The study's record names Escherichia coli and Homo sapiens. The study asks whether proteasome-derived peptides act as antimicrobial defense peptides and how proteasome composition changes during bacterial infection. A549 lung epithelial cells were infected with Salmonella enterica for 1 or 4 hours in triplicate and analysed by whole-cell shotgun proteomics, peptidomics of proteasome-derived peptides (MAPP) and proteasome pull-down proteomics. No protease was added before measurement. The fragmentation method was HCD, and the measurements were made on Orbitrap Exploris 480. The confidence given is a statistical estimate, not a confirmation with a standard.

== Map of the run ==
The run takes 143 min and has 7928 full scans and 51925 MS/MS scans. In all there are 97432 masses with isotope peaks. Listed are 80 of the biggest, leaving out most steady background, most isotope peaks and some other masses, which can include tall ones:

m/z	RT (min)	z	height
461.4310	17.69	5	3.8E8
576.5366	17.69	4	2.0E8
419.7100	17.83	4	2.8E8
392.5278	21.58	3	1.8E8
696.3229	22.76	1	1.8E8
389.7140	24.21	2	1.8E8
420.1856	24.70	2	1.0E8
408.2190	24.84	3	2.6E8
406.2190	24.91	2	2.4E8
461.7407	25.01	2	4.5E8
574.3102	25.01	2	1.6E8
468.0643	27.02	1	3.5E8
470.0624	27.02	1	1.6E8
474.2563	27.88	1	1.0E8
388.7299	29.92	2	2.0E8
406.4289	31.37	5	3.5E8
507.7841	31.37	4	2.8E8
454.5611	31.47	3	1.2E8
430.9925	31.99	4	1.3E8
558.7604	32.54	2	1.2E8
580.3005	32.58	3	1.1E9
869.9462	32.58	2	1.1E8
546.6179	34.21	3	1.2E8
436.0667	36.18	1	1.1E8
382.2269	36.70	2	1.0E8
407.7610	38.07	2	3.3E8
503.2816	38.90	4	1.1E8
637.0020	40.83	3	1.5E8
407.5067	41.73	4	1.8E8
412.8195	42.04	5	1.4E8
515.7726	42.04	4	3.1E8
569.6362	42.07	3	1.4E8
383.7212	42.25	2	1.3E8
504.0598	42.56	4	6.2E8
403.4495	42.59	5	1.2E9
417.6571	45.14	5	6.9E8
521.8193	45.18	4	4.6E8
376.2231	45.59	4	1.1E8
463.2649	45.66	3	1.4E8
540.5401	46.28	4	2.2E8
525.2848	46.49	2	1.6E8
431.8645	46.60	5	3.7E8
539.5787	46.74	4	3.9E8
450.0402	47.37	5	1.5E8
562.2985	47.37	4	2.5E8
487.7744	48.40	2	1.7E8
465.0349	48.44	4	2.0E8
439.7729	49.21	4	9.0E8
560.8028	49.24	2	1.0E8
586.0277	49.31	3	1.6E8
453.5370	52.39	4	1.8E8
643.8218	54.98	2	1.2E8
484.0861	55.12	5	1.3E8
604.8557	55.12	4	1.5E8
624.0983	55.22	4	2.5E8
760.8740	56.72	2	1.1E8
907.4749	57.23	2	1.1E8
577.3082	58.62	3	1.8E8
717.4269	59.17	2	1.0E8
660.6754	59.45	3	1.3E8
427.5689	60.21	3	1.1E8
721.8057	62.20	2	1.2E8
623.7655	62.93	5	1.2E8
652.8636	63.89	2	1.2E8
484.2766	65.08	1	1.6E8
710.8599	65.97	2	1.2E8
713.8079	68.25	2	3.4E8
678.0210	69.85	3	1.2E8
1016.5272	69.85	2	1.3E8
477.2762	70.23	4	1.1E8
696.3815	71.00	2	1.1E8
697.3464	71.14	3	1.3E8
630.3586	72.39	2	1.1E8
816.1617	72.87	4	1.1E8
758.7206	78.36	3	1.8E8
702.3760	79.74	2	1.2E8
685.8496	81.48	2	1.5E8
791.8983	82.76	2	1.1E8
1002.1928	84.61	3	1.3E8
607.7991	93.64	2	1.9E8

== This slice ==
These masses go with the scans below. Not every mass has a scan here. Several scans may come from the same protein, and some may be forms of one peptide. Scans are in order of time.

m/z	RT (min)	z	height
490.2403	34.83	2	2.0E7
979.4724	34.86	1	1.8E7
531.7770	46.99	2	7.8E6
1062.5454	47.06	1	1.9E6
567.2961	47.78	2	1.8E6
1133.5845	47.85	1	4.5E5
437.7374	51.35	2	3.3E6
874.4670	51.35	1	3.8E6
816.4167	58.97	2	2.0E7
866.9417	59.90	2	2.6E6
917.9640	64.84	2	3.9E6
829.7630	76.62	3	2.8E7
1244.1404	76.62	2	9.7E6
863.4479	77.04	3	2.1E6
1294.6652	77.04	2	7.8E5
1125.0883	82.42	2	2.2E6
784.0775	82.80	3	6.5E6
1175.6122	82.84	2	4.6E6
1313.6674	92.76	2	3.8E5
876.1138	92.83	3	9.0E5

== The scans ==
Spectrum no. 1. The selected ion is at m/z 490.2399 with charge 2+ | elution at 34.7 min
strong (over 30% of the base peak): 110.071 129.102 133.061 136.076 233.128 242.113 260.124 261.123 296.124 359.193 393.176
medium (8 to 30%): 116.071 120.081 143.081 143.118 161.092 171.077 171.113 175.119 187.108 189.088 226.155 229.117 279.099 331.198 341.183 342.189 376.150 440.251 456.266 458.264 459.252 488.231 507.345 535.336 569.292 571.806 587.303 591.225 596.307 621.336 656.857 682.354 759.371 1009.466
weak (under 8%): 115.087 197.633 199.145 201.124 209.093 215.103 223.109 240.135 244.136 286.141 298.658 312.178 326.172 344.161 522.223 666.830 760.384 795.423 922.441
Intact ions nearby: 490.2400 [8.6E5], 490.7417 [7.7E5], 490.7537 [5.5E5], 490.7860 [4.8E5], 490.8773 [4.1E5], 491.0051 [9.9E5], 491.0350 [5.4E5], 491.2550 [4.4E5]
Candidates, best first:
1. STAVVEPYN, 99%
From: Tubulin alpha-1B chain (TUBA1B, P68363) (or a close relative)
Fragment matches: y1 133.061, Y immonium 136.076, int(AV-CO) 143.118, a2 161.092, b2-H2O 171.077, int(AV) 171.113, b2 189.088, int(VV) 199.145, int(VE-CO) 201.124, int(VE) 229.117, int(PY-CO) 233.128, b3-H2O 242.113, b3 260.124, int(PY) 261.123, y2-NH3 279.099, y2 296.124, int(VEP) 326.172, a4 331.198, b4-H2O 341.183, b4 359.193, y3-NH3 376.150, y3 393.176, b5-H2O 440.251, b5 458.264, y4 522.223, b6-H2O 569.292, b6 587.303
Apparently also in the isolation window: ARNPKDVAVSYYHFHR [z=4] - y1 175.119, y2 312.178, b3 342.189, y4 596.307, y5 759.371, y7 1009.466

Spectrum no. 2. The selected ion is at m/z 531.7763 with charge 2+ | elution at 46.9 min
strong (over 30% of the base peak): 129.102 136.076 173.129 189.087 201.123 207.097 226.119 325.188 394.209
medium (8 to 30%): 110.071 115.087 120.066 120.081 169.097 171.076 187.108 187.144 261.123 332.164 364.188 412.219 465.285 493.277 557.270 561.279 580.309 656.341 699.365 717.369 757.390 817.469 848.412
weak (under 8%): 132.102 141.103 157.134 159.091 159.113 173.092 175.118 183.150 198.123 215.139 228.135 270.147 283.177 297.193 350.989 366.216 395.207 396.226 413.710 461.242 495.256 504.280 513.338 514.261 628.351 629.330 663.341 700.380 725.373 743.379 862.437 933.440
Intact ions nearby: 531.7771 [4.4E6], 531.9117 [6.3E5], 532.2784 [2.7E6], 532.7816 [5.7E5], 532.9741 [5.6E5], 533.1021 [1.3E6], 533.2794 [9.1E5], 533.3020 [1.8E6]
Candidates, best first:
1. SIYPAPQVST, 99%
From: Tubulin alpha-1B chain (TUBA1B, P68363) (or a close relative)
Fragment matches: y1 120.066, Y immonium 136.076, a2 173.129, y2-H2O 189.087, b2 201.123, y2 207.097, int(PQV) 325.188, int(YPA) 332.164, b3 364.188, int(PAPQ) 394.209, int(APQV) 396.226, int(PQVS) 412.219, b4 461.242, int(PAPQV) 493.277, b5-H2O 514.261, int(PAPQVS) 580.309, b6 629.330, y7 699.365, b7 757.390, y8 862.437

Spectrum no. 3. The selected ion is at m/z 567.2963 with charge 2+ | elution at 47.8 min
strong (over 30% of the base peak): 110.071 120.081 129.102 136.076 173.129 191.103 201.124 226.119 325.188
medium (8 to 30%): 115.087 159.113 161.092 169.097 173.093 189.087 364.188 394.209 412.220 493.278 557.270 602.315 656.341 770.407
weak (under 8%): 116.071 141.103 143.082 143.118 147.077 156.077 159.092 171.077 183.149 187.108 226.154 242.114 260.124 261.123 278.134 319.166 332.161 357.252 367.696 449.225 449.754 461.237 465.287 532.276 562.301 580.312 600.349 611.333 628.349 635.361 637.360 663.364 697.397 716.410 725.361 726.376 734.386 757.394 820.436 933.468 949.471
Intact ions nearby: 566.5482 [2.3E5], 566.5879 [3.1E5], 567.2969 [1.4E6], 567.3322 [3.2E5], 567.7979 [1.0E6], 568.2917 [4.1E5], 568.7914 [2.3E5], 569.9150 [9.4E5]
Against scan 2, the neutral mass is about 71.04 Da heavier. Recurring here: that scan's b2, b3, b4 and b7. Shifted by that mass: that scan's y1 to 191.103 (y2 here), y2 to 278.134 (y3 here), y7 to 770.407 (y8 here), y8 to 933.468 (y9 here).
Candidates, best first:
1. SIYPAPQVSTA, 99%
From: Tubulin alpha-1B chain (TUBA1B, P68363) (or a close relative)
Fragment matches: Y immonium 136.076, y2-H2O 173.093, a2 173.129, y2 191.103, b2 201.124, y3-H2O 260.124, y3 278.134, int(PQV) 325.188, int(YPA) 332.161, b3 364.188, int(PAPQ) 394.209, int(PQVS) 412.220, b4 461.237, int(PAPQV) 493.278, b5 532.276, int(PAPQVS) 580.312, y6 602.315, b7 757.394, y8 770.407, y9 933.468

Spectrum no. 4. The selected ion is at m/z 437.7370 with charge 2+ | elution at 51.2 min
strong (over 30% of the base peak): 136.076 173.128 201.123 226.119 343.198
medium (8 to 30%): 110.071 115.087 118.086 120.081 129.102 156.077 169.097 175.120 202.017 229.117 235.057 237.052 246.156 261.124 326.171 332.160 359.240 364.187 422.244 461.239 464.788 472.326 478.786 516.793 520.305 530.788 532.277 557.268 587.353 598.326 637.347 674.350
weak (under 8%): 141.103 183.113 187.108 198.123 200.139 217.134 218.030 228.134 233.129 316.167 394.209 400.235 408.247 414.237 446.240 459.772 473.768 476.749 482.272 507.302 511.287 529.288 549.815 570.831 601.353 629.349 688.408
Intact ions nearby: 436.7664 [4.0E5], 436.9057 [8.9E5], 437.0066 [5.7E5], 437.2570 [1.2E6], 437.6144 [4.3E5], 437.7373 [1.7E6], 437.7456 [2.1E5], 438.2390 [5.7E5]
Relative to scan 2, the neutral mass is about 188.08 Da lighter. Shared peaks include scan 2's b2, b3 and b4. Shifted by that mass: scan 2's y7 to 511.287 (y5 here), y8 to 674.350 (y6 here).
Candidates, best first:
1. SIYPAPQV, 99%
From: Tubulin alpha-1B chain (TUBA1B, P68363) (or a close relative)
Fragment matches: y1 118.086, Y immonium 136.076, int(PA-CO) 141.103, int(PA) 169.097, a2 173.128, b2-H2O 183.113, int(PQ-CO) 198.123, b2 201.123, int(PQ) 226.119, y2-H2O 228.134, y2-NH3 229.117, int(YP-CO) 233.129, int(YP) 261.124, y3-NH3 326.171, int(YPA) 332.160, y3 343.198, b3 364.187, int(PAPQ) 394.209, y4 414.237, b4 461.239, y5 511.287, b5 532.277, y6 674.350

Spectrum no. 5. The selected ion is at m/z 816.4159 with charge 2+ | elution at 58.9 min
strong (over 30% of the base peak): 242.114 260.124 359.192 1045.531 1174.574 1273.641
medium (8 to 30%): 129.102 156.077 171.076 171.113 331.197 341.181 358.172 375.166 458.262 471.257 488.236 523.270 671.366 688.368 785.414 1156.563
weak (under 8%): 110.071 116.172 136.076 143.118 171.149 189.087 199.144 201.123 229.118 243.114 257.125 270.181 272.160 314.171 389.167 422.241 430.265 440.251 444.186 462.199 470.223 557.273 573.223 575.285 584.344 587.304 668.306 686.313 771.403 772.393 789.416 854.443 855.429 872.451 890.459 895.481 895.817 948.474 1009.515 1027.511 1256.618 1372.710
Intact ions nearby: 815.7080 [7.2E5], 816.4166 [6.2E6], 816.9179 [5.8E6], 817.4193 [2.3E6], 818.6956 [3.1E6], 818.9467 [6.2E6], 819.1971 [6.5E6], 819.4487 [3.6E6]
Relative to scan 1, this peptide measures about 652.35 Da heavier. Recurring here: that scan's b2, b3, b4, b5 and b6. Moved by the same mass: scan 1's y1 to 785.414 (y7 here), y2 to 948.474 (y8 here), y3 to 1045.531 (y9 here), y4 to 1174.574 (y10 here).
Candidates, best first:
1. STAVVEPYNSILTTH, 99%
From: Tubulin alpha-1B chain (TUBA1B, P68363) (or a close relative)
Fragment matches: H immonium 110.071, Y immonium 136.076, int(AV-CO) 143.118, y1 156.077, b2-H2O 171.076, int(AV) 171.113, int(VV-CO) 171.149, b2 189.087, int(VV) 199.144, int(SI) 201.123, int(VE) 229.118, b3-H2O 242.114, y2 257.125, b3 260.124, int(AVV) 270.181, int(TAV) 272.160, a4 331.197, b4-H2O 341.181, y3 358.172, b4 359.192, int(PYN) 375.166, a5 430.265, b5-H2O 440.251, b5 458.262, int(PYNS) 462.199, y4 471.257, y9++ 523.270, int(PYNSI) 575.285, y5 584.344, b6 587.304, y6 671.366, int(PYNSIL) 688.368, y7 785.414, y8 948.474, y9-H2O 1027.511, y9 1045.531, y10-H2O 1156.563, y10 1174.574, y11-NH3 1256.618, y11 1273.641, y12 1372.710

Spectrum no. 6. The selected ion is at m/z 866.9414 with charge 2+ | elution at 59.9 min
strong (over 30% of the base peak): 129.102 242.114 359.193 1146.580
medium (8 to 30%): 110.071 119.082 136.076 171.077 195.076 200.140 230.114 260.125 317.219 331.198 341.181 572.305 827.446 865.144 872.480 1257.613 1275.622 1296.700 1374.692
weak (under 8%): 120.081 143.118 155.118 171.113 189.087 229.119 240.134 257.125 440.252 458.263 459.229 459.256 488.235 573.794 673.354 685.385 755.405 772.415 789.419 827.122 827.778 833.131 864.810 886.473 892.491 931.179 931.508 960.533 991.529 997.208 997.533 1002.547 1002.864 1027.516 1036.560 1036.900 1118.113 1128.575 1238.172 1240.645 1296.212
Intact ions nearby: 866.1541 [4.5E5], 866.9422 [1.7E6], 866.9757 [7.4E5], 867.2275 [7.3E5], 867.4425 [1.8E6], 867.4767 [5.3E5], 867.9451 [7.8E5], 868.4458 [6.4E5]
Compared with scan 5, this peptide measures about 101.05 Da heavier. Recurring here: that scan's b2, b3, b4 and b5. Moved by the same mass: scan 5's y1 to 257.125 (y2 here), y4 to 572.305 (y5 here), y5 to 685.385 (y6 here), y6 to 772.415 (y7 here), y7 to 886.473 (y8 here).
Candidates, best first:
1. STAVVEPYNSILTTHT, 99%
From: Tubulin alpha-1B chain (TUBA1B, P68363) (or a close relative)
Fragment matches: H immonium 110.071, Y immonium 136.076, int(AV-CO) 143.118, b2-H2O 171.077, int(AV) 171.113, b2 189.087, int(VE) 229.119, b3-H2O 242.114, y2 257.125, b3 260.125, a4 331.198, b4-H2O 341.181, b4 359.193, b5-H2O 440.252, b5 458.263, y5 572.305, y10++ 573.794, y6 685.385, y7 772.415, y8 886.473, y10-H2O 1128.575, y10 1146.580, y11 1275.622, y12 1374.692

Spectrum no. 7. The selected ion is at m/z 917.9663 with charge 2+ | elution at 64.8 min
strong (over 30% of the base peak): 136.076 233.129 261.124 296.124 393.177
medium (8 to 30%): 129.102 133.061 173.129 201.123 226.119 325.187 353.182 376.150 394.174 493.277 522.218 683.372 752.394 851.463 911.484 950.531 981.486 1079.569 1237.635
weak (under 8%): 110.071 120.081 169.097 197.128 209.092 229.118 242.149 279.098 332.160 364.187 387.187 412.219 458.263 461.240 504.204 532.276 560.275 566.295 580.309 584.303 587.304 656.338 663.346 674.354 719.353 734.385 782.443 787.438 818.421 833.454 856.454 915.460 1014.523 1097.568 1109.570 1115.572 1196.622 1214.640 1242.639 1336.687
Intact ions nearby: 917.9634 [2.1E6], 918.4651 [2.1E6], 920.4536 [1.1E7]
Relative to scan 3, the neutral mass is about 701.34 Da heavier. Recurring here: that scan's b2, b3, b4 and b5.
Candidates, best first:
1. SIYPAPQVSTAVVEPYN, 99%
From: Tubulin alpha-1B chain (TUBA1B, P68363) (or a close relative)
Fragment matches: y1 133.061, Y immonium 136.076, int(PA) 169.097, a2 173.129, b2 201.123, int(PQ) 226.119, int(VE) 229.118, int(YP-CO) 233.129, int(YP) 261.124, y2-NH3 279.098, y2 296.124, int(PQV) 325.187, int(YPA) 332.160, b3 364.187, y3-NH3 376.150, y3 393.177, int(PQVS) 412.219, b4 461.240, int(PAPQV) 493.277, y4-H2O 504.204, y4 522.218, b5 532.276, int(PAPQVS) 580.309, int(PQVSTA) 584.303, b8 856.454, b11-H2O 1097.568, b11 1115.572, b12-H2O 1196.622, b12 1214.640

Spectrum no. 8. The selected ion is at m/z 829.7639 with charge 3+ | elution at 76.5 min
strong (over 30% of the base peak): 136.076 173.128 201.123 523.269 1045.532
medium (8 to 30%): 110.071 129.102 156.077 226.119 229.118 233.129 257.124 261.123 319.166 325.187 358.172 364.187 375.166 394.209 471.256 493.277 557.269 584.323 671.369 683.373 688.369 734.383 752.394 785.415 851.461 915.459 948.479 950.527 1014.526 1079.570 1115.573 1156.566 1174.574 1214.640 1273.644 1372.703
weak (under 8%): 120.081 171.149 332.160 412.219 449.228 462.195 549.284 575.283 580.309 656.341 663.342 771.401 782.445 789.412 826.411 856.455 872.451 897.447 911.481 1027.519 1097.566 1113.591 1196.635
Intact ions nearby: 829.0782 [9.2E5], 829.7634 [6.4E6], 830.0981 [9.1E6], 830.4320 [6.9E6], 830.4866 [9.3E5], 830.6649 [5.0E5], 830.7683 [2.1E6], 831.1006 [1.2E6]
Relative to scan 7, this peptide measures about 652.35 Da heavier. Shared peaks include scan 7's b2, b3, b8, b11 and b12. Shifted by that mass: scan 7's y1 to 785.415 (y7 here), y2 to 948.479 (y8 here), y3 to 1045.532 (y9 here), y4 to 1174.574 (y10 here).
Candidates, best first:
1. SIYPAPQVSTAVVEPYNSILTTH, 99%
From: Tubulin alpha-1B chain (TUBA1B, P68363) (or a close relative)
Fragment matches: H immonium 110.071, Y immonium 136.076, y1 156.077, a2 173.128, b2 201.123, int(PQ) 226.119, int(VE) 229.118, int(YP-CO) 233.129, y2 257.124, int(YP) 261.123, int(PQV) 325.187, int(YPA) 332.160, y3 358.172, b3 364.187, int(PYN) 375.166, int(PAPQ) 394.209, int(PQVS) 412.219, int(PYNS) 462.195, y4 471.256, int(PAPQV) 493.277, y9++ 523.269, int(PYNSI) 575.283, int(PAPQVS) 580.309, y6 671.369, int(PYNSIL) 688.369, y7 785.415, b8 856.455, y8 948.479, b10-NH3 1027.519, y9 1045.532, b11-H2O 1097.566, b11 1115.573, y10-H2O 1156.566, y10 1174.574, b12-H2O 1196.635, b12 1214.640, y11 1273.644, y12 1372.703

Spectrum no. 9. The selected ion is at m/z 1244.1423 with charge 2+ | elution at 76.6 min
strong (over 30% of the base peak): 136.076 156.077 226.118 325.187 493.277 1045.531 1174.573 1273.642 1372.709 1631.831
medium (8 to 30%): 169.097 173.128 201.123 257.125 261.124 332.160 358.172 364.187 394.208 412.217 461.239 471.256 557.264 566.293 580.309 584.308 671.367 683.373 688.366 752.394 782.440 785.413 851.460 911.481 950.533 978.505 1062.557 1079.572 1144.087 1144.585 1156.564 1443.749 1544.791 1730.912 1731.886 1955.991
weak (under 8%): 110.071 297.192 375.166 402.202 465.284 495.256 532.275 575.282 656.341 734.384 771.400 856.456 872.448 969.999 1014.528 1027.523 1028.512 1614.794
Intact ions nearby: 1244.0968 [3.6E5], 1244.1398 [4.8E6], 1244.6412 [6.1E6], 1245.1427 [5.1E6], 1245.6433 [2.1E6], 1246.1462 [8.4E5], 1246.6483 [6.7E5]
Same neutral mass as scan 8, at another charge and at about the same time. Shared peaks include scan 8's y3, y4, y6, y7, y9, y10, y11 and y12.
Candidates, best first:
1. SIYPAPQVSTAVVEPYNSILTTH, 99%
From: Tubulin alpha-1B chain (TUBA1B, P68363) (or a close relative)
Fragment matches: H immonium 110.071, Y immonium 136.076, y1 156.077, int(PA) 169.097, a2 173.128, b2 201.123, int(PQ) 226.118, y2 257.125, int(YP) 261.124, int(PQV) 325.187, int(YPA) 332.160, y3 358.172, b3 364.187, int(PYN) 375.166, int(PAPQ) 394.208, int(PQVS) 412.217, b4 461.239, y4 471.256, int(PAPQV) 493.277, b5 532.275, int(PYNSI) 575.282, int(PAPQVS) 580.309, int(PQVSTA) 584.308, y6 671.367, int(PYNSIL) 688.366, y7 785.413, b8 856.456, y18-NH3++ 969.999, y18++ 978.505, y9-NH3 1028.512, y9 1045.531, y20++ 1062.557, y21++ 1144.087, y21++ M+1 1144.585, y10-H2O 1156.564, y10 1174.573, y11 1273.642, y12 1372.709, y13 1443.749, y14 1544.791, y15-NH3 1614.794, y15 1631.831, y18 1955.991

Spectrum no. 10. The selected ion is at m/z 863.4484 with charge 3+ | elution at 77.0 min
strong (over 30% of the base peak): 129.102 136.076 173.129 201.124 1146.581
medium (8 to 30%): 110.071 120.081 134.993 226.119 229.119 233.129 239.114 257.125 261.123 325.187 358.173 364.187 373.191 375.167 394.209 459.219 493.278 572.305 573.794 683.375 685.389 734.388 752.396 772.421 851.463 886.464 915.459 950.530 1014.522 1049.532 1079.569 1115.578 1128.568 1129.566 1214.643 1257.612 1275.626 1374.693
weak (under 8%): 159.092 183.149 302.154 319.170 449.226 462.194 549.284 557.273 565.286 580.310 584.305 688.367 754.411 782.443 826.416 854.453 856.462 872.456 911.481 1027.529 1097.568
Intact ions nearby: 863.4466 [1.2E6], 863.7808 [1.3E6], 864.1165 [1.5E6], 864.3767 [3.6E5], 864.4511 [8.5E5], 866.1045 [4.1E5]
Compared with scan 9, this peptide measures about 101.05 Da heavier. Recurring here: scan 9's b2, b3 and b8. Moved by the same mass: scan 9's y1 to 257.125 (y2 here), y2 to 358.173 (y3 here), y3 to 459.219 (y4 here), y4 to 572.305 (y5 here), y6 to 772.421 (y7 here).
Candidates, best first:
1. SIYPAPQVSTAVVEPYNSILTTHT, 99%
From: Tubulin alpha-1B chain (TUBA1B, P68363) (or a close relative)
Fragment matches: H immonium 110.071, Y immonium 136.076, a2 173.129, b2 201.124, int(PQ) 226.119, int(VE) 229.119, int(YP-CO) 233.129, y2-H2O 239.114, y2 257.125, int(YP) 261.123, int(PQV) 325.187, y3 358.173, b3 364.187, int(PYN) 375.167, int(PAPQ) 394.209, y4 459.219, int(PAPQV) 493.278, y10-NH3++ 565.286, y5 572.305, y10++ 573.794, int(PAPQVS) 580.310, int(PQVSTA) 584.305, y6 685.389, int(PYNSIL) 688.367, y7-H2O 754.411, y7 772.421, b8 856.462, y8 886.464, y9 1049.532, b11-H2O 1097.568, b11 1115.578, y10-H2O 1128.568, y10-H2O M+1 1129.566, y10 1146.581, b12 1214.643, y11-H2O 1257.612, y11 1275.626, y12 1374.693

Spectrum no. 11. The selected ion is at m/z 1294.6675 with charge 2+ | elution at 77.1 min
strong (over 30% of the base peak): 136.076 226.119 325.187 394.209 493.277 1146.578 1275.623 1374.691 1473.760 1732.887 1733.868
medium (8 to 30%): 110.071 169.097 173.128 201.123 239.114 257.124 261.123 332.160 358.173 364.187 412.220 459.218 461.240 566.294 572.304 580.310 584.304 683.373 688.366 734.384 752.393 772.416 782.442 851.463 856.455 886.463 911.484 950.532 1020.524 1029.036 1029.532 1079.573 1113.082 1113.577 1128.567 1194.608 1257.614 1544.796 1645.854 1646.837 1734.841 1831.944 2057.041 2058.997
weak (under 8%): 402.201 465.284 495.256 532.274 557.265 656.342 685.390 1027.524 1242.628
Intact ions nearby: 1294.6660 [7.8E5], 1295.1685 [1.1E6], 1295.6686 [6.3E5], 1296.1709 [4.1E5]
Same neutral mass as scan 10, at another charge and at about the same time. Recurring here: that scan's y4, y5, y6, y7, y8, y10, y11 and y12.
Candidates, best first:
1. SIYPAPQVSTAVVEPYNSILTTHT, 99%
From: Tubulin alpha-1B chain (TUBA1B, P68363) (or a close relative)
Fragment matches: H immonium 110.071, Y immonium 136.076, int(PA) 169.097, a2 173.128, b2 201.123, int(PQ) 226.119, y2-H2O 239.114, y2 257.124, int(YP) 261.123, int(PQV) 325.187, int(YPA) 332.160, y3 358.173, b3 364.187, int(PAPQ) 394.209, int(PQVS) 412.220, y4 459.218, b4 461.240, int(PAPQV) 493.277, b5 532.274, y5 572.304, int(PAPQVS) 580.310, int(PQVSTA) 584.304, y6 685.390, int(PYNSIL) 688.366, y7 772.416, b8 856.455, y8 886.463, y19-NH3++ 1020.524, y19++ 1029.036, y19++ M+1 1029.532, y21++ 1113.082, y21++ M+1 1113.577, y10-H2O 1128.567, y10 1146.578, y22++ 1194.608, y23-NH3++ 1242.628, y11-H2O 1257.614, y11 1275.623, y12 1374.691, y13 1473.760, y14 1544.796, y15 1645.854, y16 1732.887, y17 1831.944, y19 2057.041

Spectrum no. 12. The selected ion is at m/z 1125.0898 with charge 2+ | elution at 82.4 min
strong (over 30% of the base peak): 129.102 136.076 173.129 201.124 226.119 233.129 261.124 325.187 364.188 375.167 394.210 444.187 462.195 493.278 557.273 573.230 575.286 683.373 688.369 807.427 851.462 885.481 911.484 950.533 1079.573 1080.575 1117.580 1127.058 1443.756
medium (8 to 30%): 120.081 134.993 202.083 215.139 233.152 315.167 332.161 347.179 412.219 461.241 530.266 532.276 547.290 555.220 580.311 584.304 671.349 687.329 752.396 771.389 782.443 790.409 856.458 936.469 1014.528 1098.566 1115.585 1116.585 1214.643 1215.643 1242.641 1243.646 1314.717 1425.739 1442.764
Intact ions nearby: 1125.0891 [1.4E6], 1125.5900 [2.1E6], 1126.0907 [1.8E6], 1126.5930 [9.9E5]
Relative to scan 8, the neutral mass is about 238.10 Da lighter. Recurring here: that scan's b2, b3, b8, b11 and b12. Moved by the same mass: scan 8's y4 to 233.152 (y2 here), y9 to 807.427 (y7 here), y10 to 936.469 (y8 here).
Candidates, best first:
1. SIYPAPQVSTAVVEPYNSILT, 99%
From: Tubulin alpha-1B chain (TUBA1B, P68363) (or a close relative)
Fragment matches: Y immonium 136.076, a2 173.129, b2 201.124, y2-H2O 215.139, y2 233.152, int(QVS) 315.167, int(PQV) 325.187, int(YPA) 332.161, b3 364.188, int(PYN) 375.167, int(PAPQ) 394.210, int(PQVS) 412.219, b4 461.241, int(PAPQV) 493.278, b5 532.276, int(PYNSI) 575.286, int(PAPQVS) 580.311, int(PQVSTA) 584.304, int(PYNSIL) 688.369, y7 807.427, b8 856.458, y8 936.469, b11 1115.585, precursor-NH3++ 1116.585, y10-NH3 1117.580, b12 1214.643, b12 M+1 1215.643, b14-NH3 1425.739, b14 1442.764

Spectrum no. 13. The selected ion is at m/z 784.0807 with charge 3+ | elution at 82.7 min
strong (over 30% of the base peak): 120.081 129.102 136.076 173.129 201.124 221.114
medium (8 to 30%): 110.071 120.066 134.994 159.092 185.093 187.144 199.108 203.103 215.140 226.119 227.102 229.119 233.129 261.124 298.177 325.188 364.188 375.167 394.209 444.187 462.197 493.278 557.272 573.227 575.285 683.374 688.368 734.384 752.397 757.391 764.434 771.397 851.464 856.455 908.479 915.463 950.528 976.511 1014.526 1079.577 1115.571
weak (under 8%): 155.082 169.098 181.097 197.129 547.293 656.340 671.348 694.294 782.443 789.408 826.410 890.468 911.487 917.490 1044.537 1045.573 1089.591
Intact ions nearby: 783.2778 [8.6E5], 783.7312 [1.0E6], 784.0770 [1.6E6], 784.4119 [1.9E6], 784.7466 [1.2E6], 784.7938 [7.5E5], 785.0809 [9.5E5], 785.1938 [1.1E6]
Relative to scan 12, this peptide measures about 101.06 Da heavier. The peaks in common include that scan's b2, b3, b8 and b11. Shifted by that mass: scan 12's y7 to 908.479 (y8 here).
Candidates, best first:
1. SIYPAPQVSTAVVEPYNSILTT, 90%
From: Tubulin alpha-1B chain (TUBA1B, P68363) (or a close relative)
Fragment matches: y1 120.066, Y immonium 136.076, a2 173.129, b2 201.124, y2-H2O 203.103, y2 221.114, int(PQV) 325.188, b3 364.188, int(PYN) 375.167, int(PAPQ) 394.209, int(PYNS) 462.197, int(PAPQV) 493.278, int(PYNSI) 575.285, int(PYNSIL) 688.368, b7 757.391, b8 856.455, y8-H2O 890.468, y8 908.479, b10 1044.537, b11 1115.571

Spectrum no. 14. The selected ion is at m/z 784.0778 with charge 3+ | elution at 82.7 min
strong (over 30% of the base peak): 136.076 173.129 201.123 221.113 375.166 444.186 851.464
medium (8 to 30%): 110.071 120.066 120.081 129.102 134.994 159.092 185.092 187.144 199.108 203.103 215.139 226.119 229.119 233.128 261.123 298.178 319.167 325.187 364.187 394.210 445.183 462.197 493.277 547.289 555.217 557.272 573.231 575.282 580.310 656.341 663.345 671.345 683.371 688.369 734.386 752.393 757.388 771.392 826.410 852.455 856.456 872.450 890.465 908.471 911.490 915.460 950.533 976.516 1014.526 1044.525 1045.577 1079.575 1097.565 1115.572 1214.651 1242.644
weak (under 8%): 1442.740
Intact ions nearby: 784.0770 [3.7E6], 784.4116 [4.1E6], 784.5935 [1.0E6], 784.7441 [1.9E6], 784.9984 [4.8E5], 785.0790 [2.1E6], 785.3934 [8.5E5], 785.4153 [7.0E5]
The same precursor as scan 13 and at about the same time. Shared peaks include that scan's b2, b3, b7, b8, b11, y1, y2 and y8.
Candidates, best first:
1. SIYPAPQVSTAVVEPYNSILTT, 90%
From: Tubulin alpha-1B chain (TUBA1B, P68363) (or a close relative)
Fragment matches: y1 120.066, Y immonium 136.076, a2 173.129, b2 201.123, y2-H2O 203.103, y2 221.113, int(PQV) 325.187, b3 364.187, int(PYN) 375.166, int(PAPQ) 394.210, int(PYNS) 462.197, int(PAPQV) 493.277, int(PYNSI) 575.282, int(PAPQVS) 580.310, int(PYNSIL) 688.369, b7 757.388, b8 856.456, y8-H2O 890.465, y8 908.471, b11-H2O 1097.565, b11 1115.572, b12 1214.651, b14 1442.740

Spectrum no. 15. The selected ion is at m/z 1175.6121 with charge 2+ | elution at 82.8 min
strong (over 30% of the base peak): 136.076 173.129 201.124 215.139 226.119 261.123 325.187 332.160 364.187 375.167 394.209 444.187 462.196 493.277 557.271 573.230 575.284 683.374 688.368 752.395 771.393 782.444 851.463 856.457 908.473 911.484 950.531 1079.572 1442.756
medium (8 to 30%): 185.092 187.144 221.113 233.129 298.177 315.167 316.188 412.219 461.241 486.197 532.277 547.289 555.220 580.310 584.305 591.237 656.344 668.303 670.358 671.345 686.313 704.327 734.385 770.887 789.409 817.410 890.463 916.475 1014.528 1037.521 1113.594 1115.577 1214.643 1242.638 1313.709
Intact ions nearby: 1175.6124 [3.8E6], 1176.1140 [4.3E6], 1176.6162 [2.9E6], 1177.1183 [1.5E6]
Same neutral mass as scan 14, at another charge and at about the same time. Shared peaks include scan 14's b2, b3, b8, b11, b12, b14, y2 and y8.
Candidates, best first:
1. SIYPAPQVSTAVVEPYNSILTT, 90%
From: Tubulin alpha-1B chain (TUBA1B, P68363) (or a close relative)
Fragment matches: Y immonium 136.076, a2 173.129, b2 201.124, y2 221.113, int(QVS) 315.167, y3-H2O 316.188, int(PQV) 325.187, int(YPA) 332.160, b3 364.187, int(PYN) 375.167, int(PAPQ) 394.209, int(PQVS) 412.219, b4 461.241, int(PYNS) 462.196, int(PAPQV) 493.277, b5 532.277, int(PYNSI) 575.284, int(PAPQVS) 580.310, int(PQVSTA) 584.305, int(PYNSIL) 688.368, b8 856.457, y8-H2O 890.463, y8 908.473, y9 1037.521, b11 1115.577, b12 1214.643, b13 1313.709, b14 1442.756

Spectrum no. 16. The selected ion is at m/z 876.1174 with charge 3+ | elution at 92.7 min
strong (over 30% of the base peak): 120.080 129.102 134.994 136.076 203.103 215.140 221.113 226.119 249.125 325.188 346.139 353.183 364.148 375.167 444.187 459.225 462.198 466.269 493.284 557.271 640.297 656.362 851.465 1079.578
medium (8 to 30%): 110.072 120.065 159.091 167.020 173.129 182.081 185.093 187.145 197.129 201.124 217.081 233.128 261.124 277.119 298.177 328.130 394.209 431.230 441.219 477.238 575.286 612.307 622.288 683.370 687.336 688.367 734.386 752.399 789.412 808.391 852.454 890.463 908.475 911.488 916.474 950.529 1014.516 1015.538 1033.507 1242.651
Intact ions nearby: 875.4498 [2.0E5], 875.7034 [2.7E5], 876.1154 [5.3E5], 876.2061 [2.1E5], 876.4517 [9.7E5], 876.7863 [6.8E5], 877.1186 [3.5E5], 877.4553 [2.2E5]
Compared with scan 13, the neutral mass is about 276.11 Da heavier. The peaks in common include scan 13's y1, y2 and y8. Moved by the same mass: scan 13's b2 to 477.238 (b4 here), b3 to 640.297 (b5 here), b7 to 1033.507 (b9 here).
Candidates, best first:
1. EFSIYPAPQVSTAVVEPYNSILTT, 90%
From: Tubulin alpha-1B chain (TUBA1B, P68363) (or a close relative)
Fragment matches: y1 120.065, F immonium 120.080, Y immonium 136.076, y2-H2O 203.103, y2 221.113, a2 249.125, b2 277.119, int(PQV) 325.188, b3-H2O 346.139, b3 364.148, int(PYN) 375.167, int(PAPQ) 394.209, b4-H2O 459.225, int(PYNS) 462.198, b4 477.238, int(PYNSI) 575.286, a5 612.307, b5-H2O 622.288, b5 640.297, int(PYNSIL) 688.367, b7 808.391, y8-H2O 890.463, y8 908.475, b9 1033.507

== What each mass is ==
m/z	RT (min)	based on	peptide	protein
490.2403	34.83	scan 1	STAVVEPYN	TUBA1B (or a close relative)
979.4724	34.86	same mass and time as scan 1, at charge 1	STAVVEPYN	TUBA1B (or a close relative)
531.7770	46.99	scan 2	SIYPAPQVST	TUBA1B (or a close relative)
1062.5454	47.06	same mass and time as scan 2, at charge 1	SIYPAPQVST	TUBA1B (or a close relative)
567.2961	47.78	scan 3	SIYPAPQVSTA	TUBA1B (or a close relative)
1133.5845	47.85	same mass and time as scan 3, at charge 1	SIYPAPQVSTA	TUBA1B (or a close relative)
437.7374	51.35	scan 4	SIYPAPQV	TUBA1B (or a close relative)
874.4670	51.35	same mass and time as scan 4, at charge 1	SIYPAPQV	TUBA1B (or a close relative)
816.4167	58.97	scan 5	STAVVEPYNSILTTH	TUBA1B (or a close relative)
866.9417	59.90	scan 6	STAVVEPYNSILTTHT	TUBA1B (or a close relative)
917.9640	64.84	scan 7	SIYPAPQVSTAVVEPYN	TUBA1B (or a close relative)
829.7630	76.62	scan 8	SIYPAPQVSTAVVEPYNSILTTH	TUBA1B (or a close relative)
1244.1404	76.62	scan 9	SIYPAPQVSTAVVEPYNSILTTH	TUBA1B (or a close relative)
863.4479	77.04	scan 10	SIYPAPQVSTAVVEPYNSILTTHT	TUBA1B (or a close relative)
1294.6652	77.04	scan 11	SIYPAPQVSTAVVEPYNSILTTHT	TUBA1B (or a close relative)
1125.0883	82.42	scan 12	SIYPAPQVSTAVVEPYNSILT	TUBA1B (or a close relative)
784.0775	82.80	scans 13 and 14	SIYPAPQVSTAVVEPYNSILTT	TUBA1B (or a close relative)
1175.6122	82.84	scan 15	SIYPAPQVSTAVVEPYNSILTT	TUBA1B (or a close relative)
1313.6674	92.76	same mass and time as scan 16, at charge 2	EFSIYPAPQVSTAVVEPYNSILTT	TUBA1B (or a close relative)
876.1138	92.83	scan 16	EFSIYPAPQVSTAVVEPYNSILTT	TUBA1B (or a close relative)

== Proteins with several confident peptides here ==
- Scans 1, 2, 3, 4, 5, 6, 7, 8, 9, 10, 11, 12, 13, 14, 15 and 16: 12 peptides of Tubulin alpha-1B chain (TUBA1B, P68363). These scans cover residues 168-193 of its 451 residues. Each could also come from a close relative.